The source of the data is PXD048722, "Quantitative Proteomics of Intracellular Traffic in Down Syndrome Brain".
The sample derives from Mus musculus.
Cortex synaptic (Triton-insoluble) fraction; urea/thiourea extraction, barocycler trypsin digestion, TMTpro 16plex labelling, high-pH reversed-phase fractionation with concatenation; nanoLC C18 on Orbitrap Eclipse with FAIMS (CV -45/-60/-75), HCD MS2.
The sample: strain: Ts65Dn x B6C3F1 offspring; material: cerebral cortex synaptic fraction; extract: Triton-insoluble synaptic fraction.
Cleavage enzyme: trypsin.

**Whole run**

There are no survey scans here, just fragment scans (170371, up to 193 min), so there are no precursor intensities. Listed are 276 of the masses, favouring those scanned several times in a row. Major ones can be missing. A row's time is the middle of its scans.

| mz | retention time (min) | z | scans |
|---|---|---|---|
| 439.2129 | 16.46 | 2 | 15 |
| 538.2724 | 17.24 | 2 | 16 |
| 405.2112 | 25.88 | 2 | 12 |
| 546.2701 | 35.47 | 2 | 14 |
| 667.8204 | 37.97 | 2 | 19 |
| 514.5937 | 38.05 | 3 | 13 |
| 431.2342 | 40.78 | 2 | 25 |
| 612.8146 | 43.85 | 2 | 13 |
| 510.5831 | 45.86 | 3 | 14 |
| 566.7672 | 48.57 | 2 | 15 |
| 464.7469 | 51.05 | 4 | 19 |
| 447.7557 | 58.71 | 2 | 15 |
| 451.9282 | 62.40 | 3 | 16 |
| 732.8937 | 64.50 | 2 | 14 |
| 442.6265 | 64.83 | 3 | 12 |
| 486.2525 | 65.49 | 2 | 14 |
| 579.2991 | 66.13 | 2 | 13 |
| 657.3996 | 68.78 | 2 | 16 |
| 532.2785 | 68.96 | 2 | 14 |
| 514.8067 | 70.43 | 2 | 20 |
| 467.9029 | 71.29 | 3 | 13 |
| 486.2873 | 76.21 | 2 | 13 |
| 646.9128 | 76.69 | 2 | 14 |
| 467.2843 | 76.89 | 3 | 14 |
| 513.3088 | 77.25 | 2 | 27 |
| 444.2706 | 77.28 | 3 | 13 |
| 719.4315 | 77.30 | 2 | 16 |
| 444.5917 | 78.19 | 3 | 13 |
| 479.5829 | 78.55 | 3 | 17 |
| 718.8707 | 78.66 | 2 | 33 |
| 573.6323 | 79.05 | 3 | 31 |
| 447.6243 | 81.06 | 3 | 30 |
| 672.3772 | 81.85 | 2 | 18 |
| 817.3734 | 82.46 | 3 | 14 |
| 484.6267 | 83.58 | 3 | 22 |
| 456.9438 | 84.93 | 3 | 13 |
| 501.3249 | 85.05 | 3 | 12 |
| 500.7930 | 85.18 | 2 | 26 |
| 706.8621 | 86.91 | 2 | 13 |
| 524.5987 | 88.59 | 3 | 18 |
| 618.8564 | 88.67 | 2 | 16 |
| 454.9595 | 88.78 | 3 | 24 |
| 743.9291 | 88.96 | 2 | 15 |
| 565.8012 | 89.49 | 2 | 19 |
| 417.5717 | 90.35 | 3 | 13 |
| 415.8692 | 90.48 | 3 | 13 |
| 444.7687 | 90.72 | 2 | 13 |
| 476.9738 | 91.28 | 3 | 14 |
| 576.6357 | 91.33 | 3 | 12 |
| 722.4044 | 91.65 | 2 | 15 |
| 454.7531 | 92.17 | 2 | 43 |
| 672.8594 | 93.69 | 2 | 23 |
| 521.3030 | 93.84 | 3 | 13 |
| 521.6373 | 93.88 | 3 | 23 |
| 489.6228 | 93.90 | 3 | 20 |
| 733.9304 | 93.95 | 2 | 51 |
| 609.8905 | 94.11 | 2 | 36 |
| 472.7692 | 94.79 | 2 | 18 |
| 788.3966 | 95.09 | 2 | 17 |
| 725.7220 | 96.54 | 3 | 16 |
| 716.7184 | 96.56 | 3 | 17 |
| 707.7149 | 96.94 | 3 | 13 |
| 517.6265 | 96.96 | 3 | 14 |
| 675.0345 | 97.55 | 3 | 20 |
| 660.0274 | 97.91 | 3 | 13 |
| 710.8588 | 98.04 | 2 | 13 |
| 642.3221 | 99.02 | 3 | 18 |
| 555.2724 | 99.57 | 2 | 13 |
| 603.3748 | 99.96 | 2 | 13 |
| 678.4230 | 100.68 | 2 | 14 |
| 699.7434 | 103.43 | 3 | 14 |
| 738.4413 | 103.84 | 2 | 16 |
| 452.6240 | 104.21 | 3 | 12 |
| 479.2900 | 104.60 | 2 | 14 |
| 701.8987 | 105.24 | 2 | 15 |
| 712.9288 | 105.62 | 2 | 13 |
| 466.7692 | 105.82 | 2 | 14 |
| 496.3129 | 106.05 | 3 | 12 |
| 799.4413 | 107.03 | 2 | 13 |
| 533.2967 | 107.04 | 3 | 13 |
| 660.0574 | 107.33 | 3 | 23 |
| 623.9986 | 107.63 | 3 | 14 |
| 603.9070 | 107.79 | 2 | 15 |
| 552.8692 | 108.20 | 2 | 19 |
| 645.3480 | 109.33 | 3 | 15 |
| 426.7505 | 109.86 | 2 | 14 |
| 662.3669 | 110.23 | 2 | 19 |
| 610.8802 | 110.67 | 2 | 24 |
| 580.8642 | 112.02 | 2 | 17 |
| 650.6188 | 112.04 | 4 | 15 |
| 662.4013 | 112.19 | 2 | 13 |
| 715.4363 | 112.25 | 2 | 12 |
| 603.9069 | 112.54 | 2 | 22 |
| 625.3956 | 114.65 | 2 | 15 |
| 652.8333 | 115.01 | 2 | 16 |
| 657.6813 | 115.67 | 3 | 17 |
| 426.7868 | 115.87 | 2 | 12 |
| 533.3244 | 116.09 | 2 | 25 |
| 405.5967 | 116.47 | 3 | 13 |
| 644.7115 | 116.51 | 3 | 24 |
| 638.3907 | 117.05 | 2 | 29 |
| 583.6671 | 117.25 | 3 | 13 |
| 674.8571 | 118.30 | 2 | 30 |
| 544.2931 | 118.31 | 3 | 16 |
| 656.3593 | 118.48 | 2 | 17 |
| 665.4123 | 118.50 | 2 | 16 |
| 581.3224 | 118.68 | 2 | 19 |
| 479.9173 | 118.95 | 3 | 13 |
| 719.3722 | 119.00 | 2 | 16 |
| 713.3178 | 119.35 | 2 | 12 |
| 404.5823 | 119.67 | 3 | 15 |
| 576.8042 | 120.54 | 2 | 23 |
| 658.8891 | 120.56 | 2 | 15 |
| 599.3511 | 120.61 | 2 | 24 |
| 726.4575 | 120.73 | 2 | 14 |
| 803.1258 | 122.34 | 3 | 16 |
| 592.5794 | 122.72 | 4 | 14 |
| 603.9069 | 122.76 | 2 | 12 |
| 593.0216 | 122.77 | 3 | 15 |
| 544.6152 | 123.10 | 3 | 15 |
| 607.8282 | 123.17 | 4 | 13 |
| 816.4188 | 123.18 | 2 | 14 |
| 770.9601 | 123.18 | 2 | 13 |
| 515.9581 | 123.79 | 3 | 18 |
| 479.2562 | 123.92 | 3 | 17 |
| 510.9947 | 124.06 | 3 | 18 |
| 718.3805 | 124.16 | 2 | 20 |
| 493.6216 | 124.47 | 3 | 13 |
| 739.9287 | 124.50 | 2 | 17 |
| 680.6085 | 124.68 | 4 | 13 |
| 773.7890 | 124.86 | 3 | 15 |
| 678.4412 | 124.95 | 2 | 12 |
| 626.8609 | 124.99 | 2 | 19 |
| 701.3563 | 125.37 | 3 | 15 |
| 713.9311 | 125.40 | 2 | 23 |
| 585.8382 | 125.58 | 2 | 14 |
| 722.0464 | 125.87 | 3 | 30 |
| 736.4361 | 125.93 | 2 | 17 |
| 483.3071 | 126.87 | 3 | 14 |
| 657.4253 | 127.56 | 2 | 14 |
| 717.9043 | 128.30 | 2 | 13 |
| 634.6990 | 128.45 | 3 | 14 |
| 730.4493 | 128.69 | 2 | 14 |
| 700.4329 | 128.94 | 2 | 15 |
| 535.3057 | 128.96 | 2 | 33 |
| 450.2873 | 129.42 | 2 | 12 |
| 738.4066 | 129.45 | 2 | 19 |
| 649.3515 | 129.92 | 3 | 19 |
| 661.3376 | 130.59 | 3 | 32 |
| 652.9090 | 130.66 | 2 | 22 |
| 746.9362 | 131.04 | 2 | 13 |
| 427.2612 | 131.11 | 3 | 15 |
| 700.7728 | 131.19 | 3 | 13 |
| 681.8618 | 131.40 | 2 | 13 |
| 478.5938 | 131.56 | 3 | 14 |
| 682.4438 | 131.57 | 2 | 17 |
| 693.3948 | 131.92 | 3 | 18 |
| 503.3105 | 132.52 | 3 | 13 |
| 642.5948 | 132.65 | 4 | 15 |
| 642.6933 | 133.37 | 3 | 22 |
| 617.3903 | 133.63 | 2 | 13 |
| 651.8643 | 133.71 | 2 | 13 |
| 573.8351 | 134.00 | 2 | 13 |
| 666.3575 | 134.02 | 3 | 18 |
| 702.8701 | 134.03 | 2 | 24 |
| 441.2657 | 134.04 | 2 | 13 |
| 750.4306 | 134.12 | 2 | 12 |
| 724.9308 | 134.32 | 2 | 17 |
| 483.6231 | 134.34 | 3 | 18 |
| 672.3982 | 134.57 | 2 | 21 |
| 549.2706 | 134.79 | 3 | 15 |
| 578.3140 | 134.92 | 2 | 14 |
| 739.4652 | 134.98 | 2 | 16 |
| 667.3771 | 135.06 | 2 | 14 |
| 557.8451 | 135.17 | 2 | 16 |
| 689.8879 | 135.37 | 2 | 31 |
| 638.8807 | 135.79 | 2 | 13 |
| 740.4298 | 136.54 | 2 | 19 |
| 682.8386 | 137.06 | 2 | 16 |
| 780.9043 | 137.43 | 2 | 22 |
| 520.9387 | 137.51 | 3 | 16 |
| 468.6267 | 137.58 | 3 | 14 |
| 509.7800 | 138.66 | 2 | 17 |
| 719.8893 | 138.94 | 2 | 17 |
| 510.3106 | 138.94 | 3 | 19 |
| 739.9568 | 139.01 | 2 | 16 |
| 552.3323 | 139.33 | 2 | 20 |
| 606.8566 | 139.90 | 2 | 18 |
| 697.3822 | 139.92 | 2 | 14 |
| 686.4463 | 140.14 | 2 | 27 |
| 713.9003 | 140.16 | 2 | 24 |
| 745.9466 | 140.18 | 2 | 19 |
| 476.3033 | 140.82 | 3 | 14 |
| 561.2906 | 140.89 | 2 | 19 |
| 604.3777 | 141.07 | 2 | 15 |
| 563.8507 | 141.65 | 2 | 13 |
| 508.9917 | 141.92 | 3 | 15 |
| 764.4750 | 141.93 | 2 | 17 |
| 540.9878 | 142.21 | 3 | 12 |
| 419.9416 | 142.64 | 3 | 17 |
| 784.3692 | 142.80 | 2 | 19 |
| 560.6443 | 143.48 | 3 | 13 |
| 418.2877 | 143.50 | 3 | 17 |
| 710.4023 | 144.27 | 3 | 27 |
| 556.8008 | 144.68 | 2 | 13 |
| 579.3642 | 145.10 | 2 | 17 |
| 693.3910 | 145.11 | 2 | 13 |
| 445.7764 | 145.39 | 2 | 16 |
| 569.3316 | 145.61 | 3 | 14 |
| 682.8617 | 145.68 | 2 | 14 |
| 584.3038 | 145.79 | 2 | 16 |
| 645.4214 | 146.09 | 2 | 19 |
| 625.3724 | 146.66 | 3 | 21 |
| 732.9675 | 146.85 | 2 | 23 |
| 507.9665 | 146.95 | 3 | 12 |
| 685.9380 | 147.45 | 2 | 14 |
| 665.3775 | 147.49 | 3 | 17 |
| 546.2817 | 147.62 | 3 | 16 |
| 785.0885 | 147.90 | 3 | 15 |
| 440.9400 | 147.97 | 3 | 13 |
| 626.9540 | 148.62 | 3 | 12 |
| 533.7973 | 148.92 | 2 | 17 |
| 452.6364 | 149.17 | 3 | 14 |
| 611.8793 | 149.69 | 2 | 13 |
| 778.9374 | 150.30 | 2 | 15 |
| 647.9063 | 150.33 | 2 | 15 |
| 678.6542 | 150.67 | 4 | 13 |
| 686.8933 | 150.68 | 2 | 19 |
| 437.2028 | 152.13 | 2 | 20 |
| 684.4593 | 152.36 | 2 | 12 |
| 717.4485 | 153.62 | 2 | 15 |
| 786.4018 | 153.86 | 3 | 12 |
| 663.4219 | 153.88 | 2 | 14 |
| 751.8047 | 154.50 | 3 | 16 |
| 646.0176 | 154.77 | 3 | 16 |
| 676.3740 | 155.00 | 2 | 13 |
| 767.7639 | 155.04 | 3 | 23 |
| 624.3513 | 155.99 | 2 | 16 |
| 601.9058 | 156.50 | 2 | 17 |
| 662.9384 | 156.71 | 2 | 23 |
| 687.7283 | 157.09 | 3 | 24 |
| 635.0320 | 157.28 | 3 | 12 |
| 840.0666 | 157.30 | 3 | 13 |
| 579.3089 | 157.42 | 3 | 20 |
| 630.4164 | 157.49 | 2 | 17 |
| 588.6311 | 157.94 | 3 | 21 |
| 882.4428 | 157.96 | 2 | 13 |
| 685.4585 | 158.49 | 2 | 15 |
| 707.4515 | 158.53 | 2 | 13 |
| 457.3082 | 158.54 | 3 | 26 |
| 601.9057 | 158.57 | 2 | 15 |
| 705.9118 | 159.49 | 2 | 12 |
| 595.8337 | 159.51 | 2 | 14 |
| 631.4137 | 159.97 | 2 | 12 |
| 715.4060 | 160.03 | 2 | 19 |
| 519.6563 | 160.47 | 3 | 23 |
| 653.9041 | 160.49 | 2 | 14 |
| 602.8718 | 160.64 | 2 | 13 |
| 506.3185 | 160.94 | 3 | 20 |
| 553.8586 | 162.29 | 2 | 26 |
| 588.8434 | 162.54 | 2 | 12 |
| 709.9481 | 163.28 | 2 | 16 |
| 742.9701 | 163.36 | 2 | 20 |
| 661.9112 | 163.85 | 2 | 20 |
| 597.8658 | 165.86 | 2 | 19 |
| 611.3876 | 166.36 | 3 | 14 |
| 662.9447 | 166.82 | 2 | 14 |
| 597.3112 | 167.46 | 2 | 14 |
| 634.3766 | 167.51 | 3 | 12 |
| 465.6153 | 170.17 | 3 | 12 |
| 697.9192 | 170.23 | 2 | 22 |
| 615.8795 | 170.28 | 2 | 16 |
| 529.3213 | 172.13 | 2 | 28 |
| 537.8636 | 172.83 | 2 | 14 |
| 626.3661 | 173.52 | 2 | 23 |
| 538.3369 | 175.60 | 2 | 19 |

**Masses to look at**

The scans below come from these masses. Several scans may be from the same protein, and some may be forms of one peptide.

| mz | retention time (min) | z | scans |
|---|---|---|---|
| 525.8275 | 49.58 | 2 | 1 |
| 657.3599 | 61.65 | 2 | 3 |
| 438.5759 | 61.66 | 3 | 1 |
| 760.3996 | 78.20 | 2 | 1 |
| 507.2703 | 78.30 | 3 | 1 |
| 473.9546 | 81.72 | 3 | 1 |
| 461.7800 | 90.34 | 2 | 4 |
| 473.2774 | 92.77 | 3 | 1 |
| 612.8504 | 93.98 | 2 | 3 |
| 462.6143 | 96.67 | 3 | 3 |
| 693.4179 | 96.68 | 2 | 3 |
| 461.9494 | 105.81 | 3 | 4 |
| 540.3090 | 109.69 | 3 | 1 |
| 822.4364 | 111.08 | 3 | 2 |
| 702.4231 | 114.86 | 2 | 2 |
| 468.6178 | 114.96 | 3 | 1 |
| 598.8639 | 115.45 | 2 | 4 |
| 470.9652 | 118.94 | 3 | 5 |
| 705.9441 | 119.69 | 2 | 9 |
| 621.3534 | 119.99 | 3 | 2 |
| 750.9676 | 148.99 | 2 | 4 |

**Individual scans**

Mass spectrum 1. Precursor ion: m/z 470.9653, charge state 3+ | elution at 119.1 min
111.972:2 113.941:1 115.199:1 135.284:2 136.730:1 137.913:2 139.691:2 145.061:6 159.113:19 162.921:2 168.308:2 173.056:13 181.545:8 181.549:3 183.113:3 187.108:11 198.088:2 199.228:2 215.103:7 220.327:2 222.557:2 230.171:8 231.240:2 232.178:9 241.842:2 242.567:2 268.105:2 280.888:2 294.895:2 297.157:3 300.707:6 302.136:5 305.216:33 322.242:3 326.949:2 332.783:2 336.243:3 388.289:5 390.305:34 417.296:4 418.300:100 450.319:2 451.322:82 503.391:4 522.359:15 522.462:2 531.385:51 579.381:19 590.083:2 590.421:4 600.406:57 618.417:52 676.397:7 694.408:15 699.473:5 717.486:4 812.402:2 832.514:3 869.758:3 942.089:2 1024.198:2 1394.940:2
ID: (+304.21)-IISVDGAK(+304.21)
Confidence: 0.99
Fragment assignments:
111.972 2 ?
113.941 1 ?
115.199 1 ?
135.284 2 ?
136.730 1 ?
137.913 2 ?
139.691 2 ?
145.061 6 int DG-CO
159.113 19 int SV-CO
162.921 2 ?
168.308 2 ?
173.056 13 int DG
181.545 8 ?
181.549 3 ?
183.113 3 ?
187.108 11 int SV
198.088 2 ?
199.228 2 ?
215.103 7 int VD
220.327 2 ?
222.557 2 ?
230.171 8 ?
231.240 2 ?
232.178 9 ?
241.842 2 ?
242.567 2 ?
268.105 2 ?
280.888 2 ?
294.895 2 ?
297.157 3 ?
300.707 6 ?
302.136 5 int SVD
305.216 33 tag ion
322.242 3 ?
326.949 2 ?
332.783 2 ?
336.243 3 ?
388.289 5 ?
390.305 34 a1
417.296 4 ?
418.300 100 b1
450.319 2 ?
451.322 82 y1
503.391 4 a2
522.359 15 y2
522.462 2 ?
531.385 51 b2
579.381 19 y3
590.083 2 ?
590.421 4 a3
600.406 57 b3-H2O
618.417 52 b3
676.397 7 y4-H2O
694.408 15 y4
699.473 5 b4-H2O
717.486 4 b4
812.402 2 ?
832.514 3 b5
869.758 3 ?
942.089 2 ?
1024.198 2 ?
1394.940 2 ?

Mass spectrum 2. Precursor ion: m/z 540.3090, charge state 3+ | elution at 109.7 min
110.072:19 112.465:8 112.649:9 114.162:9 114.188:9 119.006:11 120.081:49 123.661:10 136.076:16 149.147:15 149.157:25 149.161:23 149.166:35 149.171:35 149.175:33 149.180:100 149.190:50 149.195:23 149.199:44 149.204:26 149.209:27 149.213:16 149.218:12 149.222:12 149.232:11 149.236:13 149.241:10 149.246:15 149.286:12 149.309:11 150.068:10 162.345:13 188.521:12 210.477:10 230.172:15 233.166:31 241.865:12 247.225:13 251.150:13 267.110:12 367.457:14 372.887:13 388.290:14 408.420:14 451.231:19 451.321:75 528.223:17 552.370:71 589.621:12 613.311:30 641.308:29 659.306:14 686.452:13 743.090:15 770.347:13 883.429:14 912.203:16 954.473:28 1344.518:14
ID: LFNEHIEALTK(+304.21)
Confidence: 0.99
Fragment assignments:
110.072 19 imm. H
112.465 8 ?
112.649 9 ?
114.162 9 ?
114.188 9 ?
119.006 11 ?
120.081 49 imm. F
123.661 10 ?
136.076 16 ?
149.147 15 ?
149.157 25 ?
149.161 23 ?
149.166 35 ?
149.171 35 ?
149.175 33 ?
149.180 100 ?
149.190 50 ?
149.195 23 ?
149.199 44 ?
149.204 26 ?
149.209 27 ?
149.213 16 ?
149.218 12 ?
149.222 12 ?
149.232 11 ?
149.236 13 ?
149.241 10 ?
149.246 15 ?
149.286 12 ?
149.309 11 ?
150.068 10 ?
162.345 13 ?
188.521 12 ?
210.477 10 ?
230.172 15 ?
233.166 31 a2
241.865 12 ?
247.225 13 ?
251.150 13 ?
267.110 12 ?
367.457 14 ?
372.887 13 ?
388.290 14 ?
408.420 14 ?
451.231 19 int HIEA
451.321 75 y1
528.223 17 int FNEH
552.370 71 y2
589.621 12 ?
613.311 30 a5
641.308 29 b5
659.306 14 ?
686.452 13 ?
743.090 15 ?
770.347 13 ?
883.429 14 b7
912.203 16 ?
954.473 28 b8
1344.518 14 ?

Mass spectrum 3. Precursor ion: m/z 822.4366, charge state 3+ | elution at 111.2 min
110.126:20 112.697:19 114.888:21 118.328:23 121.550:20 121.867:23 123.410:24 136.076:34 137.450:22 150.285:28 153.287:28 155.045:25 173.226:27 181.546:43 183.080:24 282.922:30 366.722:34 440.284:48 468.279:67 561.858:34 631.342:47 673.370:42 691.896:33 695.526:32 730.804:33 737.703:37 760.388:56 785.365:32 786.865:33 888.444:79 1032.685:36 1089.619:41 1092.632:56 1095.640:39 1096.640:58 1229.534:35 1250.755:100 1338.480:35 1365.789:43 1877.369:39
ID: (+304.21)-YYEQPDN(+0.98)GVLNYPK(+304.21)R
Confidence: 0.50
Fragment assignments:
110.126 20 ?
112.697 19 ?
114.888 21 ?
118.328 23 ?
121.550 20 ?
121.867 23 ?
123.410 24 ?
136.076 34 imm. Y
137.450 22 ?
150.285 28 ?
153.287 28 ?
155.045 25 ?
173.226 27 ?
181.546 43 ?
183.080 24 ?
282.922 30 ?
366.722 34 ?
440.284 48 a1
468.279 67 b1
561.858 34 ?
631.342 47 b2
673.370 42 ?
691.896 33 ?
695.526 32 ?
730.804 33 ?
737.703 37 ?
760.388 56 b3
785.365 32 ?
786.865 33 ?
888.444 79 b4
1032.685 36 ?
1089.619 41 ?
1092.632 56 ?
1095.640 39 ?
1096.640 58 ?
1229.534 35 ?
1250.755 100 y8
1338.480 35 ?
1365.789 43 y9
1877.369 39 ?

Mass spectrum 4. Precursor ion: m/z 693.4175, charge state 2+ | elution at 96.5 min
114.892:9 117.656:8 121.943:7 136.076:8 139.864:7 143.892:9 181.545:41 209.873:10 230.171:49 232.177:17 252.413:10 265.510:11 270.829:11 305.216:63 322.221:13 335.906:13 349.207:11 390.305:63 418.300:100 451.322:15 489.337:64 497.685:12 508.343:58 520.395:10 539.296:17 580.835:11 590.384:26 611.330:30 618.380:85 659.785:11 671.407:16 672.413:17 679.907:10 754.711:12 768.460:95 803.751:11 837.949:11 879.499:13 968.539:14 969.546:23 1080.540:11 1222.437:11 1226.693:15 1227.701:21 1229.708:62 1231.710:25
ID: (+304.21)-LAEPYGK(+304.21)
Confidence: 0.99
Fragment assignments:
114.892 9 ?
117.656 8 ?
121.943 7 ?
136.076 8 imm. Y
139.864 7 ?
143.892 9 ?
181.545 41 ?
209.873 10 ?
230.171 49 ?
232.177 17 ?
252.413 10 ?
265.510 11 ?
270.829 11 ?
305.216 63 tag ion
322.221 13 ?
335.906 13 ?
349.207 11 ?
390.305 63 a1
418.300 100 b1
451.322 15 y1
489.337 64 b2
497.685 12 ?
508.343 58 y2
520.395 10 ?
539.296 17 ?
580.835 11 ?
590.384 26 a3
611.330 30 ?
618.380 85 b3
659.785 11 ?
671.407 16 y3
672.413 17 ?
679.907 10 ?
754.711 12 ?
768.460 95 y4
803.751 11 ?
837.949 11 ?
879.499 13 y5-H2O
968.539 14 y6
969.546 23 ?
1080.540 11 ?
1222.437 11 ?
1226.693 15 ?
1227.701 21 ?
1229.708 62 ?
1231.710 25 ?

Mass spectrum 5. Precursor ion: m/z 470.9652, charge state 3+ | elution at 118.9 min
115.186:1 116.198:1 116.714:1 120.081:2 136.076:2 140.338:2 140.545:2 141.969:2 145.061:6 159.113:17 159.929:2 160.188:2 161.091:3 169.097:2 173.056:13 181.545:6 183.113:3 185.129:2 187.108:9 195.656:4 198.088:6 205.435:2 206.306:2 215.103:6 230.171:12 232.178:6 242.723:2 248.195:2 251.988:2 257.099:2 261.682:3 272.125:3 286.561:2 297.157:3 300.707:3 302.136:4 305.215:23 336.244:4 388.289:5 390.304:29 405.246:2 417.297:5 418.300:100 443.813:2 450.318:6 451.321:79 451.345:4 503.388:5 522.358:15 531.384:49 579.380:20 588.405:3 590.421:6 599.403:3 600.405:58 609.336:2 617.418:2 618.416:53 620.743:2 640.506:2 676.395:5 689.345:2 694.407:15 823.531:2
Same precursor as scan 1 and at about the same time. Shared peaks include scan 1's b1, b2, b3, y1, y2, y3 and y4.
ID: (+304.21)-IISVDGAK(+304.21)
Confidence: 0.99
Fragment assignments:
115.186 1 ?
116.198 1 ?
116.714 1 ?
120.081 2 ?
136.076 2 ?
140.338 2 ?
140.545 2 ?
141.969 2 ?
145.061 6 int DG-CO
159.113 17 int SV-CO
159.929 2 ?
160.188 2 ?
161.091 3 ?
169.097 2 int SV-H2O
173.056 13 int DG
181.545 6 ?
183.113 3 ?
185.129 2 ?
187.108 9 int SV
195.656 4 ?
198.088 6 ?
205.435 2 ?
206.306 2 ?
215.103 6 int VD
230.171 12 ?
232.178 6 ?
242.723 2 ?
248.195 2 ?
251.988 2 ?
257.099 2 ?
261.682 3 y2++
272.125 3 int VDG
286.561 2 ?
297.157 3 ?
300.707 3 ?
302.136 4 int SVD
305.215 23 tag ion
336.244 4 ?
388.289 5 ?
390.304 29 a1
405.246 2 ?
417.297 5 ?
418.300 100 b1
443.813 2 ?
450.318 6 ?
451.321 79 y1
451.345 4 ?
503.388 5 a2
522.358 15 y2
531.384 49 b2
579.380 20 y3
588.405 3 ?
590.421 6 a3
599.403 3 ?
600.405 58 b3-H2O
609.336 2 ?
617.418 2 ?
618.416 53 b3
620.743 2 ?
640.506 2 ?
676.395 5 y4-H2O
689.345 2 ?
694.407 15 y4
823.531 2 ?

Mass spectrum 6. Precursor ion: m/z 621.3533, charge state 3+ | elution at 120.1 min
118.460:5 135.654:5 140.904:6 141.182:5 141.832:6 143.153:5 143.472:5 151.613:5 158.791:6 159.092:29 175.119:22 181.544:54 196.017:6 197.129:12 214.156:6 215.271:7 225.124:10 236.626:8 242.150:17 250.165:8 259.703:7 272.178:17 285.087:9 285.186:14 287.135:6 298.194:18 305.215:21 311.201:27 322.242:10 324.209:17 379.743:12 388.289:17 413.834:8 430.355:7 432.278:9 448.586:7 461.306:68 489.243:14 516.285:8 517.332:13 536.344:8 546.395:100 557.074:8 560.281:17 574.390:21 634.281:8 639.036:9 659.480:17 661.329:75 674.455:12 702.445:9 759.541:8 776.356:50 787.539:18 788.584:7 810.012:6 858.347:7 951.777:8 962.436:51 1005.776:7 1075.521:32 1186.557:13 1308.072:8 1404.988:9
ID: IK(+304.21)LQIWDTAGQER
Confidence: 0.95
Fragment assignments:
118.460 5 ?
135.654 5 ?
140.904 6 ?
141.182 5 ?
141.832 6 ?
143.153 5 ?
143.472 5 ?
151.613 5 ?
158.791 6 ?
159.092 29 imm. W
175.119 22 y1
181.544 54 ?
196.017 6 ?
197.129 12 ?
214.156 6 int LQ-CO
215.271 7 ?
225.124 10 ?
236.626 8 ?
242.150 17 int LQ
250.165 8 ?
259.703 7 ?
272.178 17 ?
285.087 9 ?
285.186 14 ?
287.135 6 y2-NH3
298.194 18 ?
305.215 21 tag ion
311.201 27 ?
322.242 10 ?
324.209 17 ?
379.743 12 ?
388.289 17 ?
413.834 8 ?
430.355 7 ?
432.278 9 ?
448.586 7 ?
461.306 68 ?
489.243 14 y4
516.285 8 ?
517.332 13 ?
536.344 8 ?
546.395 100 b2
557.074 8 ?
560.281 17 y5
574.390 21 ?
634.281 8 ?
639.036 9 ?
659.480 17 b3
661.329 75 y6
674.455 12 int K(+304.21)LQ
702.445 9 ?
759.541 8 a4
776.356 50 y7
787.539 18 b4
788.584 7 ?
810.012 6 ?
858.347 7 ?
951.777 8 ?
962.436 51 y8
1005.776 7 ?
1075.521 32 y9
1186.557 13 y10-NH3
1308.072 8 ?
1404.988 9 ?

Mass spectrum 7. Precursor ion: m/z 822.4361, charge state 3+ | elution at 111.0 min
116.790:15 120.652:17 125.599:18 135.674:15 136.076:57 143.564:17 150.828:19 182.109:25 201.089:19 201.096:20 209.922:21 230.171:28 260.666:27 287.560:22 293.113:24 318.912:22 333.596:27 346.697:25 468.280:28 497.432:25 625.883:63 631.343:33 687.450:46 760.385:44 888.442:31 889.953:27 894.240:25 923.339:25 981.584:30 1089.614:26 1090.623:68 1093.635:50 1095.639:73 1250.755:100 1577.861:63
ID: (+304.21)-YYEQPDN(+0.98)GVLNYPK(+304.21)R
Confidence: 0.55
Fragment assignments:
116.790 15 ?
120.652 17 ?
125.599 18 ?
135.674 15 ?
136.076 57 imm. Y
143.564 17 ?
150.828 19 ?
182.109 25 ?
201.089 19 ?
201.096 20 ?
209.922 21 ?
230.171 28 ?
260.666 27 ?
287.560 22 ?
293.113 24 int YE
318.912 22 ?
333.596 27 ?
346.697 25 ?
468.280 28 b1
497.432 25 ?
625.883 63 y8++
631.343 33 b2
687.450 46 y3-NH3
760.385 44 b3
888.442 31 b4
889.953 27 ?
894.240 25 ?
923.339 25 ?
981.584 30 y5
1089.614 26 ?
1090.623 68 ?
1093.635 50 ?
1095.639 73 ?
1250.755 100 y8
1577.861 63 y11

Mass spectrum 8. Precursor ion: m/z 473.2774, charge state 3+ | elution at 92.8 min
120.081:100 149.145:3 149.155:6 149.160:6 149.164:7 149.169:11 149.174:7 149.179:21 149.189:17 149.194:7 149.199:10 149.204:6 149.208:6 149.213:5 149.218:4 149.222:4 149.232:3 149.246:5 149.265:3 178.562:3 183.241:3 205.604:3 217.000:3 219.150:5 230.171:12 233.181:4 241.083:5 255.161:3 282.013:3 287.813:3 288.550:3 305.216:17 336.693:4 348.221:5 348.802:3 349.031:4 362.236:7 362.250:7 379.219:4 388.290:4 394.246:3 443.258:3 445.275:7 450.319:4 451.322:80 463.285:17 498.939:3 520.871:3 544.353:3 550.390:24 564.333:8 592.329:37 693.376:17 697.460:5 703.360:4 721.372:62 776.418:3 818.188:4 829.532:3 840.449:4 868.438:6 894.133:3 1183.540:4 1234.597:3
ID: (+304.21)-GTEEFVK(+304.21)
Confidence: 0.98
Fragment assignments:
120.081 100 imm. F
149.145 3 ?
149.155 6 ?
149.160 6 ?
149.164 7 ?
149.169 11 ?
149.174 7 ?
149.179 21 ?
149.189 17 ?
149.194 7 ?
149.199 10 ?
149.204 6 ?
149.208 6 ?
149.213 5 ?
149.218 4 ?
149.222 4 ?
149.232 3 ?
149.246 5 ?
149.265 3 ?
178.562 3 ?
183.241 3 ?
205.604 3 ?
217.000 3 ?
219.150 5 ?
230.171 12 ?
233.181 4 ?
241.083 5 ?
255.161 3 ?
282.013 3 ?
287.813 3 ?
288.550 3 ?
305.216 17 tag ion
336.693 4 ?
348.221 5 ?
348.802 3 ?
349.031 4 ?
362.236 7 b1
362.250 7 ?
379.219 4 ?
388.290 4 ?
394.246 3 ?
443.258 3 ?
445.275 7 b2-H2O
450.319 4 ?
451.322 80 y1
463.285 17 b2
498.939 3 ?
520.871 3 ?
544.353 3 ?
550.390 24 y2
564.333 8 a3
592.329 37 b3
693.376 17 a4
697.460 5 y3
703.360 4 b4-H2O
721.372 62 b4
776.418 3 ?
818.188 4 ?
829.532 3 ?
840.449 4 a5
868.438 6 b5
894.133 3 ?
1183.540 4 ?
1234.597 3 ?

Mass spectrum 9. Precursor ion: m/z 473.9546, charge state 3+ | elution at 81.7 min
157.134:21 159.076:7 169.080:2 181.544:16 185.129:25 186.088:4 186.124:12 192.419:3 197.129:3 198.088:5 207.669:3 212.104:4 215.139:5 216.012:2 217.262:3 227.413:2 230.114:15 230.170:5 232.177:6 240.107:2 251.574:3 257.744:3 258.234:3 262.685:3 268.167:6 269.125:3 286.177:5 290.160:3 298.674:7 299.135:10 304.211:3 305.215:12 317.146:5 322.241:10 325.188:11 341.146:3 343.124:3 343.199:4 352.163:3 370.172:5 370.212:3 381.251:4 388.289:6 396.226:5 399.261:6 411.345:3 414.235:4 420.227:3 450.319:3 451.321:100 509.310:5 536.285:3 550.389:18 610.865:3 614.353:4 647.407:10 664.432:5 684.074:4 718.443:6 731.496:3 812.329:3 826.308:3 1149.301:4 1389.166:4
ID: IALTQSAANVK(+304.21)
Confidence: 0.98
Fragment assignments:
157.134 21 a2
159.076 7 int SA
169.080 2 ?
181.544 16 ?
185.129 25 b2
186.088 4 int AN
186.124 12 ?
192.419 3 ?
197.129 3 int LT-H2O
198.088 5 ?
207.669 3 ?
212.104 4 int TQ-H2O
215.139 5 int LT
216.012 2 ?
217.262 3 ?
227.413 2 ?
230.114 15 int TQ
230.170 5 ?
232.177 6 ?
240.107 2 ?
251.574 3 ?
257.744 3 ?
258.234 3 ?
262.685 3 ?
268.167 6 int ALT-H2O
269.125 3 ?
286.177 5 int ALT
290.160 3 ?
298.674 7 ?
299.135 10 int TQS-H2O
304.211 3 ?
305.215 12 tag ion
317.146 5 int TQS
322.241 10 ?
325.188 11 int LTQ-H2O
341.146 3 ?
343.124 3 ?
343.199 4 int LTQ
352.163 3 ?
370.172 5 ?
370.212 3 ?
381.251 4 b4-H2O
388.289 6 ?
396.226 5 ?
399.261 6 b4
411.345 3 ?
414.235 4 int ALTQ
420.227 3 ?
450.319 3 ?
451.321 100 y1
509.310 5 b5-H2O
536.285 3 ?
550.389 18 y2
610.865 3 ?
614.353 4 b6
647.407 10 y3-NH3
664.432 5 y3
684.074 4 ?
718.443 6 y4-NH3
731.496 3 ?
812.329 3 ?
826.308 3 ?
1149.301 4 ?
1389.166 4 ?

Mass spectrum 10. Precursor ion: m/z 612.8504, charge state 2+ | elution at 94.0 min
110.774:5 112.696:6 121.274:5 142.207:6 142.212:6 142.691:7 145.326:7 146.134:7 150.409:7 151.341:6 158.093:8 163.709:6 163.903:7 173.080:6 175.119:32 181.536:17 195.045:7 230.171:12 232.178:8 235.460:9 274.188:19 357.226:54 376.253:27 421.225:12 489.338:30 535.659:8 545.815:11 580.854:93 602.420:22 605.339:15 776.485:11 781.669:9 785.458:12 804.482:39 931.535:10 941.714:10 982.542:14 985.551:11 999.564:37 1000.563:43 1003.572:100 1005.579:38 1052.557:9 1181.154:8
ID: (+304.21)-ALLSDM(+15.99)VR
Confidence: 0.99
Fragment assignments:
110.774 5 ?
112.696 6 ?
121.274 5 ?
142.207 6 ?
142.212 6 ?
142.691 7 ?
145.326 7 ?
146.134 7 ?
150.409 7 ?
151.341 6 ?
158.093 8 y1-NH3
163.709 6 ?
163.903 7 ?
173.080 6 ?
175.119 32 y1
181.536 17 ?
195.045 7 ?
230.171 12 ?
232.178 8 ?
235.460 9 ?
274.188 19 y2
357.226 54 y3-CH4SO
376.253 27 b1
421.225 12 y3
489.338 30 b2
535.659 8 ?
545.815 11 ?
580.854 93 prec-CH4SO++
602.420 22 b3
605.339 15 ?
776.485 11 a5
781.669 9 ?
785.458 12 y7-CH4SO
804.482 39 b5
931.535 10 ?
941.714 10 ?
982.542 14 ?
985.551 11 ?
999.564 37 ?
1000.563 43 ?
1003.572 100 ?
1005.579 38 ?
1052.557 9 ?
1181.154 8 ?

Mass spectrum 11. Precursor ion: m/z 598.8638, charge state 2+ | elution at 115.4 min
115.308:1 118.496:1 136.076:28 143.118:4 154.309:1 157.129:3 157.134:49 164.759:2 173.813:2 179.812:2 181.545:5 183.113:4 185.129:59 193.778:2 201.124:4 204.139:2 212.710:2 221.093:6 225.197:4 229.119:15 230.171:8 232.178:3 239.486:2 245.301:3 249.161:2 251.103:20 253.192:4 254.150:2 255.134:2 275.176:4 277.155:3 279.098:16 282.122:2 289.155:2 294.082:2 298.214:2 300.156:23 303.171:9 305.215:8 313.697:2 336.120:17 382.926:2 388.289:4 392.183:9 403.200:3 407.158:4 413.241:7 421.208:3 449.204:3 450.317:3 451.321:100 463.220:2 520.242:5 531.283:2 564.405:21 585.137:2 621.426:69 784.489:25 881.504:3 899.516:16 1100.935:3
ID: LALDYGIK(+304.21)
Confidence: 0.50
Other possibilities: LAIDYGIK(+304.21), probability 0.50
The I/L forms fit the peaks equally well.
Fragment assignments (first sequence):
115.308 1 ?
118.496 1 ?
136.076 28 imm. Y
143.118 4 ?
154.309 1 ?
157.129 3 ?
157.134 49 a2
164.759 2 ?
173.813 2 ?
179.812 2 ?
181.545 5 ?
183.113 4 ?
185.129 59 b2
193.778 2 ?
201.124 4 int LD-CO
204.139 2 ?
212.710 2 ?
221.093 6 int YG
225.197 4 ?
229.119 15 int LD
230.171 8 ?
232.178 3 ?
239.486 2 ?
245.301 3 ?
249.161 2 ?
251.103 20 int DY-CO
253.192 4 ?
254.150 2 ?
255.134 2 ?
275.176 4 ?
277.155 3 ?
279.098 16 int DY
282.122 2 ?
289.155 2 ?
294.082 2 ?
298.214 2 b3
300.156 23 int ALD
303.171 9 ?
305.215 8 tag ion
313.697 2 ?
336.120 17 int DYG
382.926 2 ?
388.289 4 ?
392.183 9 int LDY
403.200 3 ?
407.158 4 ?
413.241 7 b4
421.208 3 ?
449.204 3 int LDYG
450.317 3 ?
451.321 100 y1
463.220 2 int ALDY
520.242 5 ?
531.283 2 ?
564.405 21 y2
585.137 2 ?
621.426 69 y3
784.489 25 y4
881.504 3 y5-H2O
899.516 16 y5
1100.935 3 ?

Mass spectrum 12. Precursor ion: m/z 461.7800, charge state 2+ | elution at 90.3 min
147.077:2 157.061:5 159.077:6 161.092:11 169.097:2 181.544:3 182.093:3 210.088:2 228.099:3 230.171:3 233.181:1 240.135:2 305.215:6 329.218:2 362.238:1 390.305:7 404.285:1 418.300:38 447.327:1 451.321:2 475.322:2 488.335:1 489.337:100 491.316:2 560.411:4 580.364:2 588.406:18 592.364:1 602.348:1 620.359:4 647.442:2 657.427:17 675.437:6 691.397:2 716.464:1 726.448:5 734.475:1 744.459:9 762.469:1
ID: (+304.21)-LAVSSAA
Confidence: 0.95
Fragment assignments:
147.077 2 ?
157.061 5 ?
159.077 6 int SA
161.092 11 y2
169.097 2 ?
181.544 3 ?
182.093 3 ?
210.088 2 ?
228.099 3 ?
230.171 3 ?
233.181 1 ?
240.135 2 ?
305.215 6 tag ion
329.218 2 ?
362.238 1 ?
390.305 7 a1
404.285 1 ?
418.300 38 b1
447.327 1 ?
451.321 2 ?
475.322 2 ?
488.335 1 ?
489.337 100 b2
491.316 2 ?
560.411 4 a3
580.364 2 ?
588.406 18 b3
592.364 1 ?
602.348 1 ?
620.359 4 ?
647.442 2 a4
657.427 17 b4-H2O
675.437 6 b4
691.397 2 ?
716.464 1 ?
726.448 5 ?
734.475 1 a5
744.459 9 b5-H2O
762.469 1 b5

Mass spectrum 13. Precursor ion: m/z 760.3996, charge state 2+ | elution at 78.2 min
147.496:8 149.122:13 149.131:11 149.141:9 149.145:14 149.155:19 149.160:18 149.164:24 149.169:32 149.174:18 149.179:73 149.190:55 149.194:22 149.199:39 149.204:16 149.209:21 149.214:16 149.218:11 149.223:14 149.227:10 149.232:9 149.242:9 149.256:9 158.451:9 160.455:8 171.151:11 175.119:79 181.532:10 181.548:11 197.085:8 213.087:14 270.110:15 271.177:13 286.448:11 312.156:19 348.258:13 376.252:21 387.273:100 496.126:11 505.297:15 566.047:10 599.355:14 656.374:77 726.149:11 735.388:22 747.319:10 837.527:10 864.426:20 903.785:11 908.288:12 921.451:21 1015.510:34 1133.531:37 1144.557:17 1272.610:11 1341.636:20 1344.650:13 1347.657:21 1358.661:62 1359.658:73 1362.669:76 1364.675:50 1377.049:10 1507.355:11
ID: (+304.21)-AETEEGPDVLR
Confidence: 0.99
Fragment assignments:
147.496 8 ?
149.122 13 ?
149.131 11 ?
149.141 9 ?
149.145 14 ?
149.155 19 ?
149.160 18 ?
149.164 24 ?
149.169 32 ?
149.174 18 ?
149.179 73 ?
149.190 55 ?
149.194 22 ?
149.199 39 ?
149.204 16 ?
149.209 21 ?
149.214 16 ?
149.218 11 ?
149.223 14 ?
149.227 10 ?
149.232 9 ?
149.242 9 ?
149.256 9 ?
158.451 9 ?
160.455 8 ?
171.151 11 ?
175.119 79 y1
181.532 10 ?
181.548 11 ?
197.085 8 ?
213.087 14 ?
270.110 15 int GPD
271.177 13 y2-NH3
286.448 11 ?
312.156 19 int PDV
348.258 13 a1
376.252 21 b1
387.273 100 y3
496.126 11 ?
505.297 15 b2
566.047 10 ?
599.355 14 y5
656.374 77 y6
726.149 11 ?
735.388 22 b4
747.319 10 ?
837.527 10 ?
864.426 20 b5
903.785 11 ?
908.288 12 ?
921.451 21 b6
1015.510 34 y9
1133.531 37 b8
1144.557 17 y10
1272.610 11 ?
1341.636 20 ?
1344.650 13 ?
1347.657 21 ?
1358.661 62 ?
1359.658 73 ?
1362.669 76 ?
1364.675 50 ?
1377.049 10 ?
1507.355 11 ?

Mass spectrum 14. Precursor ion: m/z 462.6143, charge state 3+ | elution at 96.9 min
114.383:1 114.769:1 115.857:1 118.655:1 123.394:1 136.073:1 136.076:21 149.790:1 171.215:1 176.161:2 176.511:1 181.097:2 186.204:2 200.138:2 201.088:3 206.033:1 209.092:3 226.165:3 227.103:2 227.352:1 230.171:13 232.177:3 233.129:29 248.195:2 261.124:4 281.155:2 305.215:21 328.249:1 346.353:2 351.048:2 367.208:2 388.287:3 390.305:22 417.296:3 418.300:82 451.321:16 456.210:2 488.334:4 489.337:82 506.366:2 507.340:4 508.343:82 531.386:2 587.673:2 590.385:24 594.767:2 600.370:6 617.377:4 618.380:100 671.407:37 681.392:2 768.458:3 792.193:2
Same neutral mass as scan 4, at another charge and at about the same time. Recurring here: that scan's b1, b2, b3, y1, y2, y3 and y4.
ID: (+304.21)-LAEPYGK(+304.21)
Confidence: 0.99
Fragment assignments:
114.383 1 ?
114.769 1 ?
115.857 1 ?
118.655 1 ?
123.394 1 ?
136.073 1 ?
136.076 21 imm. Y
149.790 1 ?
171.215 1 ?
176.161 2 ?
176.511 1 ?
181.097 2 ?
186.204 2 ?
200.138 2 ?
201.088 3 int AE
206.033 1 ?
209.092 3 int EP-H2O
226.165 3 y1++
227.103 2 int EP
227.352 1 ?
230.171 13 ?
232.177 3 ?
233.129 29 int PY-CO
248.195 2 ?
261.124 4 int PY
281.155 2 ?
305.215 21 tag ion
328.249 1 ?
346.353 2 ?
351.048 2 ?
367.208 2 ?
388.287 3 ?
390.305 22 a1
417.296 3 ?
418.300 82 b1
451.321 16 y1
456.210 2 ?
488.334 4 ?
489.337 82 b2
506.366 2 ?
507.340 4 ?
508.343 82 y2
531.386 2 ?
587.673 2 ?
590.385 24 a3
594.767 2 ?
600.370 6 b3-H2O
617.377 4 ?
618.380 100 b3
671.407 37 y3
681.392 2 ?
768.458 3 y4
792.193 2 ?

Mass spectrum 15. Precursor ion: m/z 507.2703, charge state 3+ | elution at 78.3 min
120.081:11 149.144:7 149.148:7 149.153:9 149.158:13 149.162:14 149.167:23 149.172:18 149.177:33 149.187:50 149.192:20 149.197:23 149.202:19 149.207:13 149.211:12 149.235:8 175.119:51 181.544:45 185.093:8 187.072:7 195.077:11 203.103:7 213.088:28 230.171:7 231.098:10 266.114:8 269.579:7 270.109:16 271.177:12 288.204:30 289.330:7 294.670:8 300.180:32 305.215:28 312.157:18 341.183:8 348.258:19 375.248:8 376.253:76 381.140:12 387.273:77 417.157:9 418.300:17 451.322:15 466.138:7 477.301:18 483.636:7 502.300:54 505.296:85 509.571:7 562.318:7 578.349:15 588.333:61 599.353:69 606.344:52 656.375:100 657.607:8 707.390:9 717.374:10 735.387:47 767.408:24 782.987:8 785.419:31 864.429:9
Same neutral mass as scan 13, in a different charge state and at about the same time. Recurring here: that scan's b1, b2, b4, b5, y1, y3, y5 and y6.
ID: (+304.21)-AETEEGPDVLR
Confidence: 0.99
Fragment assignments:
120.081 11 ?
149.144 7 ?
149.148 7 ?
149.153 9 ?
149.158 13 ?
149.162 14 ?
149.167 23 ?
149.172 18 ?
149.177 33 ?
149.187 50 ?
149.192 20 ?
149.197 23 ?
149.202 19 ?
149.207 13 ?
149.211 12 ?
149.235 8 ?
175.119 51 y1
181.544 45 ?
185.093 8 int PD-CO
187.072 7 int EG
195.077 11 ?
203.103 7 int ET-CO
213.088 28 int PD
230.171 7 ?
231.098 10 int ET
266.114 8 ?
269.579 7 ?
270.109 16 int GPD
271.177 12 y2-NH3
288.204 30 y2
289.330 7 ?
294.670 8 ?
300.180 32 y5++
305.215 28 tag ion
312.157 18 int PDV
341.183 8 ?
348.258 19 a1
375.248 8 ?
376.253 76 b1
381.140 12 ?
387.273 77 y3
417.157 9 ?
418.300 17 ?
451.322 15 ?
466.138 7 ?
477.301 18 a2
483.636 7 ?
502.300 54 y4
505.296 85 b2
509.571 7 ?
562.318 7 ?
578.349 15 a3
588.333 61 b3-H2O
599.353 69 y5
606.344 52 b3
656.375 100 y6
657.607 8 ?
707.390 9 a4
717.374 10 b4-H2O
735.387 47 b4
767.408 24 y7-H2O
782.987 8 ?
785.419 31 y7
864.429 9 b5

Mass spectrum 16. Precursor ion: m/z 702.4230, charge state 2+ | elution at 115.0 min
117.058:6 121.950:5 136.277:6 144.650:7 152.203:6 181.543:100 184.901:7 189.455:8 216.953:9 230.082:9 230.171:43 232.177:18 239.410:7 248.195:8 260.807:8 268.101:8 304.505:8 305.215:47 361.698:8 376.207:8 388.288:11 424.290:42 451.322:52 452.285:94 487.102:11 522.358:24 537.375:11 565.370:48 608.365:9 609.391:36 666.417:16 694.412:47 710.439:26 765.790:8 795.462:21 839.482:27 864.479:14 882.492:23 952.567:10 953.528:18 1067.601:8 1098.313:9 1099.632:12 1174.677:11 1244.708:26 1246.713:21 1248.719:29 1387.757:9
ID: (+304.21)-FLETSAK(+304.21)
Confidence: 0.50
Other possibilities: (+304.21)-FIETSAK(+304.21), probability 0.50
The I/L forms fit the peaks equally well.
Fragment assignments (first sequence):
117.058 6 ?
121.950 5 ?
136.277 6 ?
144.650 7 ?
152.203 6 ?
181.543 100 ?
184.901 7 ?
189.455 8 ?
216.953 9 ?
230.082 9 ?
230.171 43 ?
232.177 18 ?
239.410 7 ?
248.195 8 ?
260.807 8 ?
268.101 8 ?
304.505 8 ?
305.215 47 tag ion
361.698 8 ?
376.207 8 ?
388.288 11 ?
424.290 42 a1
451.322 52 y1
452.285 94 b1
487.102 11 ?
522.358 24 y2
537.375 11 a2
565.370 48 b2
608.365 9 ?
609.391 36 y3
666.417 16 a3
694.412 47 b3
710.439 26 y4
765.790 8 ?
795.462 21 b4
839.482 27 y5
864.479 14 b5-H2O
882.492 23 b5
952.567 10 y6
953.528 18 b6
1067.601 8 ?
1098.313 9 ?
1099.632 12 ?
1174.677 11 ?
1244.708 26 ?
1246.713 21 ?
1248.719 29 ?
1387.757 9 ?

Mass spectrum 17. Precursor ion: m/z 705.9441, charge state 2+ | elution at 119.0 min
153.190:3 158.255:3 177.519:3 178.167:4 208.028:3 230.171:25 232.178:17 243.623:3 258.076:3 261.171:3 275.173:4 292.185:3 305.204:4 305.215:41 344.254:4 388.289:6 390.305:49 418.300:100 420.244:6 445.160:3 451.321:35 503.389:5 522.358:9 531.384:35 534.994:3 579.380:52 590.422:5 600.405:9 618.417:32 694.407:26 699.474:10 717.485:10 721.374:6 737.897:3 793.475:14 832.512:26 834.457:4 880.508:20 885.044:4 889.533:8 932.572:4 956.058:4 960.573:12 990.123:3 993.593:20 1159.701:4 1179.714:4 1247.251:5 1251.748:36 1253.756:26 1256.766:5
Same neutral mass as scan 5, in a different charge state and at about the same time. Shared peaks include that scan's b1, b2, b3, y1, y2, y3 and y4.
ID: (+304.21)-IISVDGAK(+304.21)
Confidence: 0.99
Fragment assignments:
153.190 3 ?
158.255 3 ?
177.519 3 ?
178.167 4 ?
208.028 3 ?
230.171 25 ?
232.178 17 ?
243.623 3 ?
258.076 3 ?
261.171 3 ?
275.173 4 ?
292.185 3 ?
305.204 4 ?
305.215 41 tag ion
344.254 4 ?
388.289 6 ?
390.305 49 a1
418.300 100 b1
420.244 6 ?
445.160 3 ?
451.321 35 y1
503.389 5 a2
522.358 9 y2
531.384 35 b2
534.994 3 ?
579.380 52 y3
590.422 5 a3
600.405 9 b3-H2O
618.417 32 b3
694.407 26 y4
699.474 10 b4-H2O
717.485 10 b4
721.374 6 ?
737.897 3 ?
793.475 14 y5
832.512 26 b5
834.457 4 ?
880.508 20 y6
885.044 4 ?
889.533 8 b6
932.572 4 a7
956.058 4 ?
960.573 12 b7
990.123 3 ?
993.593 20 y7
1159.701 4 ?
1179.714 4 ?
1247.251 5 ?
1251.748 36 ?
1253.756 26 ?
1256.766 5 ?

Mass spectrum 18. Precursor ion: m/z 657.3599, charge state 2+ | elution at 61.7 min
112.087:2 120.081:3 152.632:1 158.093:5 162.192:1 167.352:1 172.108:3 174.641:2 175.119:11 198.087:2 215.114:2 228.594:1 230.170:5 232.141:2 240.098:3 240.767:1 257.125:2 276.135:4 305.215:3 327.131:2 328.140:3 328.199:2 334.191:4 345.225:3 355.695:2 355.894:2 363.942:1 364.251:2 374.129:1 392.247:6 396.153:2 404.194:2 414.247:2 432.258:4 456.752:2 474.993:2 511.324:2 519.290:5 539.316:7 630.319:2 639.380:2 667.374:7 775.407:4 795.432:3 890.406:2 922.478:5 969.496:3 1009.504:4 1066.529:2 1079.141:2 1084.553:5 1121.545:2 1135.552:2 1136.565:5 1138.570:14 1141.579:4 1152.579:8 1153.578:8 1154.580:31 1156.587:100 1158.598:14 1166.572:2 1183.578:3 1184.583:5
ID: (+304.21)-SFQQSSLGR
Confidence: 0.99
Fragment assignments:
112.087 2 imm. R-NH3
120.081 3 imm. F
152.632 1 ?
158.093 5 y1-NH3
162.192 1 ?
167.352 1 ?
172.108 3 ?
174.641 2 ?
175.119 11 y1
198.087 2 ?
215.114 2 y2-NH3
228.594 1 ?
230.170 5 ?
232.141 2 y2
240.098 3 ?
240.767 1 ?
257.125 2 ?
276.135 4 ?
305.215 3 tag ion
327.131 2 ?
328.140 3 ?
328.199 2 y3-NH3
334.191 4 ?
345.225 3 y3
355.695 2 ?
355.894 2 ?
363.942 1 ?
364.251 2 a1
374.129 1 ?
392.247 6 b1
396.153 2 ?
404.194 2 int FQQ
414.247 2 y4-H2O
432.258 4 y4
456.752 2 ?
474.993 2 ?
511.324 2 a2
519.290 5 y5
539.316 7 b2
630.319 2 y6-NH3
639.380 2 a3
667.374 7 b3
775.407 4 y7
795.432 3 b4
890.406 2 ?
922.478 5 y8
969.496 3 b6
1009.504 4 ?
1066.529 2 ?
1079.141 2 ?
1084.553 5 ?
1121.545 2 ?
1135.552 2 ?
1136.565 5 ?
1138.570 14 ?
1141.579 4 ?
1152.579 8 ?
1153.578 8 ?
1154.580 31 ?
1156.587 100 ?
1158.598 14 ?
1166.572 2 ?
1183.578 3 ?
1184.583 5 ?

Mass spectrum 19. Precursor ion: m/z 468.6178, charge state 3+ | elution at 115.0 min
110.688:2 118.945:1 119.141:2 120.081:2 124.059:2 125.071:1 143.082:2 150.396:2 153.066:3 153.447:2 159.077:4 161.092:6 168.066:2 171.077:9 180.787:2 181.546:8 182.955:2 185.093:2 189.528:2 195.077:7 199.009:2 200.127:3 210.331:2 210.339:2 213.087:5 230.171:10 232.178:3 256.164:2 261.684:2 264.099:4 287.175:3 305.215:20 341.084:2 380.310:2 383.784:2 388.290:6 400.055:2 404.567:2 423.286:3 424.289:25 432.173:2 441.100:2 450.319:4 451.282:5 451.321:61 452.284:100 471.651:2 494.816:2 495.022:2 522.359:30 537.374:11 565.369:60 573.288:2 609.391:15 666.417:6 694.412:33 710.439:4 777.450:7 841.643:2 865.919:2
ID: (+304.21)-FLETSAK(+304.21)
Confidence: 0.50
Other possibilities: (+304.21)-FIETSAK(+304.21), probability 0.50
The I/L forms fit the peaks equally well.
Fragment assignments (first sequence):
110.688 2 ?
118.945 1 ?
119.141 2 ?
120.081 2 imm. F
124.059 2 ?
125.071 1 ?
143.082 2 ?
150.396 2 ?
153.066 3 ?
153.447 2 ?
159.077 4 int SA
161.092 6 ?
168.066 2 ?
171.077 9 ?
180.787 2 ?
181.546 8 ?
182.955 2 ?
185.093 2 ?
189.528 2 ?
195.077 7 ?
199.009 2 ?
200.127 3 ?
210.331 2 ?
210.339 2 ?
213.087 5 ?
230.171 10 ?
232.178 3 ?
256.164 2 ?
261.684 2 y2++
264.099 4 ?
287.175 3 ?
305.215 20 tag ion
341.084 2 ?
380.310 2 ?
383.784 2 ?
388.290 6 ?
400.055 2 ?
404.567 2 ?
423.286 3 ?
424.289 25 a1
432.173 2 ?
441.100 2 ?
450.319 4 ?
451.282 5 ?
451.321 61 y1
452.284 100 b1
471.651 2 ?
494.816 2 ?
495.022 2 ?
522.359 30 y2
537.374 11 a2
565.369 60 b2
573.288 2 ?
609.391 15 y3
666.417 6 a3
694.412 33 b3
710.439 4 y4
777.450 7 b4-H2O
841.643 2 ?
865.919 2 ?

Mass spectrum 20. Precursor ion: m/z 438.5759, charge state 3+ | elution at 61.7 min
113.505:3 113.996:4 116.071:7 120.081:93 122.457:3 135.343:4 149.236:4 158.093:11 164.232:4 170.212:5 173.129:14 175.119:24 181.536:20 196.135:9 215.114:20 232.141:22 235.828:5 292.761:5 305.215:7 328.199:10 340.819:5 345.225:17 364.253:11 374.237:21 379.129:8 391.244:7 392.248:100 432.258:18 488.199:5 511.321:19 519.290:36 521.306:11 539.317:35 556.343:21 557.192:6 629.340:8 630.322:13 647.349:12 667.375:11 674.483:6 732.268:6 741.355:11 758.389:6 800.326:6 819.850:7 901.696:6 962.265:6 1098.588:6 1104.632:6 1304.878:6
The same neutral mass as scan 18, in a different charge state and at about the same time. Shared peaks include that scan's b1, b2, b3, y1, y2, y3, y4 and y5.
ID: (+304.21)-SFQQSSLGR
Confidence: 0.99
Fragment assignments:
113.505 3 ?
113.996 4 ?
116.071 7 ?
120.081 93 imm. F
122.457 3 ?
135.343 4 ?
149.236 4 ?
158.093 11 y1-NH3
164.232 4 ?
170.212 5 ?
173.129 14 ?
175.119 24 y1
181.536 20 ?
196.135 9 ?
215.114 20 y2-NH3
232.141 22 y2
235.828 5 ?
292.761 5 ?
305.215 7 tag ion
328.199 10 y3-NH3
340.819 5 ?
345.225 17 y3
364.253 11 a1
374.237 21 ?
379.129 8 ?
391.244 7 ?
392.248 100 b1
432.258 18 y4
488.199 5 ?
511.321 19 a2
519.290 36 y5
521.306 11 b2-H2O
539.317 35 b2
556.343 21 ?
557.192 6 ?
629.340 8 y6-H2O
630.322 13 y6-NH3
647.349 12 y6
667.375 11 b3
674.483 6 ?
732.268 6 ?
741.355 11 ?
758.389 6 ?
800.326 6 ?
819.850 7 ?
901.696 6 ?
962.265 6 ?
1098.588 6 ?
1104.632 6 ?
1304.878 6 ?

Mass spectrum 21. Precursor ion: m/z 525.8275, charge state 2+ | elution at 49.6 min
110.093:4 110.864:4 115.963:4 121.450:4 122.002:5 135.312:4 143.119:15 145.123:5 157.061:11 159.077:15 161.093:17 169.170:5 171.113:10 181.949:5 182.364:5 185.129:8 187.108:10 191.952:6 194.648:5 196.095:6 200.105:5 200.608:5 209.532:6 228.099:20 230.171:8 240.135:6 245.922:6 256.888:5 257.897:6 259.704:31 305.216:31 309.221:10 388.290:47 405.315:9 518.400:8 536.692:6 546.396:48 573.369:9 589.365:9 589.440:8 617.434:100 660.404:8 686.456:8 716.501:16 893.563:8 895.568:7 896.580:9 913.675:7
ID: K(+304.21)LAVSSAA
Confidence: 0.30
Fragment assignments:
110.093 4 ?
110.864 4 ?
115.963 4 ?
121.450 4 ?
122.002 5 ?
135.312 4 ?
143.119 15 ?
145.123 5 ?
157.061 11 ?
159.077 15 ?
161.093 17 y2
169.170 5 ?
171.113 10 ?
181.949 5 ?
182.364 5 ?
185.129 8 ?
187.108 10 ?
191.952 6 ?
194.648 5 ?
196.095 6 ?
200.105 5 ?
200.608 5 ?
209.532 6 ?
228.099 20 ?
230.171 8 ?
240.135 6 ?
245.922 6 ?
256.888 5 ?
257.897 6 ?
259.704 31 ?
305.216 31 tag ion
309.221 10 ?
388.290 47 ?
405.315 9 a1
518.400 8 a2
536.692 6 ?
546.396 48 b2
573.369 9 ?
589.365 9 ?
589.440 8 a3
617.434 100 b3
660.404 8 ?
686.456 8 ?
716.501 16 b4
893.563 8 ?
895.568 7 ?
896.580 9 ?
913.675 7 ?

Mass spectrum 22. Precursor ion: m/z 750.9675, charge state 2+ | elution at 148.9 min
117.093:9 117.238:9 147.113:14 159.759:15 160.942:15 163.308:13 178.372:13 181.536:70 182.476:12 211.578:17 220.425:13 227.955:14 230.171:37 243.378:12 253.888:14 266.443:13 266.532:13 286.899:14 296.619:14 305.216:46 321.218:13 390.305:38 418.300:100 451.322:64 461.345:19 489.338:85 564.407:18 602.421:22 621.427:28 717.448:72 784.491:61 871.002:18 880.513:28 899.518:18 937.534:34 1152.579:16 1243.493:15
ID: (+304.21)-LAIDYGIK(+304.21)
Confidence: 0.65
Other possibilities: (+304.21)-LALDYGIK(+304.21), probability 0.30
The I/L forms fit the peaks equally well.
Fragment assignments (first sequence):
117.093 9 ?
117.238 9 ?
147.113 14 ?
159.759 15 ?
160.942 15 ?
163.308 13 ?
178.372 13 ?
181.536 70 ?
182.476 12 ?
211.578 17 ?
220.425 13 ?
227.955 14 ?
230.171 37 ?
243.378 12 ?
253.888 14 ?
266.443 13 ?
266.532 13 ?
286.899 14 ?
296.619 14 ?
305.216 46 tag ion
321.218 13 ?
390.305 38 a1
418.300 100 b1
451.322 64 y1
461.345 19 a2
489.338 85 b2
564.407 18 y2
602.421 22 b3
621.427 28 y3
717.448 72 b4
784.491 61 y4
871.002 18 ?
880.513 28 b5
899.518 18 y5
937.534 34 b6
1152.579 16 ?
1243.493 15 ?

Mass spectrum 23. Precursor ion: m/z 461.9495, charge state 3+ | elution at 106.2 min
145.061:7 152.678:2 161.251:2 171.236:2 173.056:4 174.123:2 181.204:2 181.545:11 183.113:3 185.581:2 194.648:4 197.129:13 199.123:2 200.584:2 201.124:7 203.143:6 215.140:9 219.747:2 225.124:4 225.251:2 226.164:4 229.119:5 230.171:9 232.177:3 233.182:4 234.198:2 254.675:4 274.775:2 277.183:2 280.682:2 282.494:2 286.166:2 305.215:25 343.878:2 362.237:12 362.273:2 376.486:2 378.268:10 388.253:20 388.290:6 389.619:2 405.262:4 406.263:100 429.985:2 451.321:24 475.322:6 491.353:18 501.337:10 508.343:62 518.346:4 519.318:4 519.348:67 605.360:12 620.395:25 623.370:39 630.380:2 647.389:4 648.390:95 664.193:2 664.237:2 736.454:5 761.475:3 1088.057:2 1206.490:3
ID: (+304.21)-TIELDGK(+304.21)
Confidence: 0.95
Fragment assignments:
145.061 7 int DG-CO
152.678 2 ?
161.251 2 ?
171.236 2 ?
173.056 4 int DG
174.123 2 ?
181.204 2 ?
181.545 11 ?
183.113 3 ?
185.581 2 ?
194.648 4 ?
197.129 13 ?
199.123 2 ?
200.584 2 ?
201.124 7 int LD-CO
203.143 6 ?
215.140 9 ?
219.747 2 ?
225.124 4 ?
225.251 2 ?
226.164 4 y1++
229.119 5 int LD
230.171 9 ?
232.177 3 ?
233.182 4 ?
234.198 2 ?
254.675 4 y2++
274.775 2 ?
277.183 2 ?
280.682 2 ?
282.494 2 ?
286.166 2 ?
305.215 25 tag ion
343.878 2 ?
362.237 12 ?
362.273 2 ?
376.486 2 ?
378.268 10 a1
388.253 20 ?
388.290 6 ?
389.619 2 ?
405.262 4 ?
406.263 100 b1
429.985 2 ?
451.321 24 y1
475.322 6 ?
491.353 18 a2
501.337 10 b2-H2O
508.343 62 y2
518.346 4 ?
519.318 4 ?
519.348 67 b2
605.360 12 y3-H2O
620.395 25 a3
623.370 39 y3
630.380 2 b3-H2O
647.389 4 ?
648.390 95 b3
664.193 2 ?
664.237 2 ?
736.454 5 y4
761.475 3 b4
1088.057 2 ?
1206.490 3 ?

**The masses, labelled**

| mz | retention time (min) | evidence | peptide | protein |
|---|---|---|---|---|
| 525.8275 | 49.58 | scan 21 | K(+304.21)LAVSSAA (only a guess) | Sec23a, if the peptide is right |
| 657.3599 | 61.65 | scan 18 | (+304.21)-SFQQSSLGR | Matr3 |
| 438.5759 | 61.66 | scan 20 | (+304.21)-SFQQSSLGR | Matr3 |
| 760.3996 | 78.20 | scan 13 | (+304.21)-AETEEGPDVLR | Sec23a |
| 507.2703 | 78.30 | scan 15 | (+304.21)-AETEEGPDVLR | Sec23a |
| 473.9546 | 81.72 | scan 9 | IALTQSAANVK(+304.21) | Homer2 |
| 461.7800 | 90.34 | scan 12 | (+304.21)-LAVSSAA | Sec23a (or a close relative) |
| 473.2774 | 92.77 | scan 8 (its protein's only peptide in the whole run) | (+304.21)-GTEEFVK(+304.21) | Scn1b (rests on one peptide) |
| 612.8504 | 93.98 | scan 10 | (+304.21)-ALLSDM(+15.99)VR | Tcerg1 |
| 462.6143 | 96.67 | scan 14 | (+304.21)-LAEPYGK(+304.21) | Matr3 |
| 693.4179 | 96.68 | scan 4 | (+304.21)-LAEPYGK(+304.21) | Matr3 |
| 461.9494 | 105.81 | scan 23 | (+304.21)-TIELDGK(+304.21) | Rab8b (or a close relative) |
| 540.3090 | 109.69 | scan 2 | LFNEHIEALTK(+304.21) | Tcerg1 |
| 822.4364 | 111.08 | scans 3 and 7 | (+304.21)-YYEQPDN(+0.98)GVLNYPK(+304.21)R (uncertain) | Atp1b2, if the peptide is right |
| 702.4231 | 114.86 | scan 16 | (+304.21)-FLETSAK(+304.21) (I or L uncertain) | Rab8b (or a close relative) |
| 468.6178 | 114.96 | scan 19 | (+304.21)-FLETSAK(+304.21) (I or L uncertain) | Rab8b (or a close relative) |
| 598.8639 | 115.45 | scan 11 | LALDYGIK(+304.21) (I or L uncertain) | Rab8b (or a close relative) |
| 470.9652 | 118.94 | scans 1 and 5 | (+304.21)-IISVDGAK(+304.21) | Homer2 |
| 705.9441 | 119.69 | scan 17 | (+304.21)-IISVDGAK(+304.21) | Homer2 |
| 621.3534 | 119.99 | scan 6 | IK(+304.21)LQIWDTAGQER | Rab8b (or a close relative) |
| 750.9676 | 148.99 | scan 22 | (+304.21)-LAIDYGIK(+304.21) (I or L uncertain) | Rab8b (or a close relative) |

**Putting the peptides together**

- Scans 1, 5, 9 and 17: 2 peptides of Homer protein homolog 2 (Homer2, Q9QWW1). These scans cover residues 47-54 and 171-181 of its 354 residues.
- Scans 2 and 10: 2 peptides of Transcription elongation regulator 1 (Tcerg1, Q8CGF7). These scans cover residues 907-914 and 947-957 of its 1100 residues.
- Scans 4, 14, 18 and 20: 2 peptides of Matrin-3 (Matr3, Q8K310). These scans cover residues 4-12 and 516-522 of its 846 residues.
- Scans 6, 11, 16, 19, 22 and 23: 5 peptides of Ras-related protein Rab-8B (Rab8b, P61028). These scans cover residues 49-55, 57-69 and 139-153 of its 207 residues. Each could also come from a close relative.
- Scans 12, 13 and 15: 2 peptides of Protein transport protein Sec23A (Sec23a, Q01405). These scans cover residues 534-544 and 759-765 of its 765 residues. 1 of the peptides could also come from a close relative. Scan 21 may belong here too.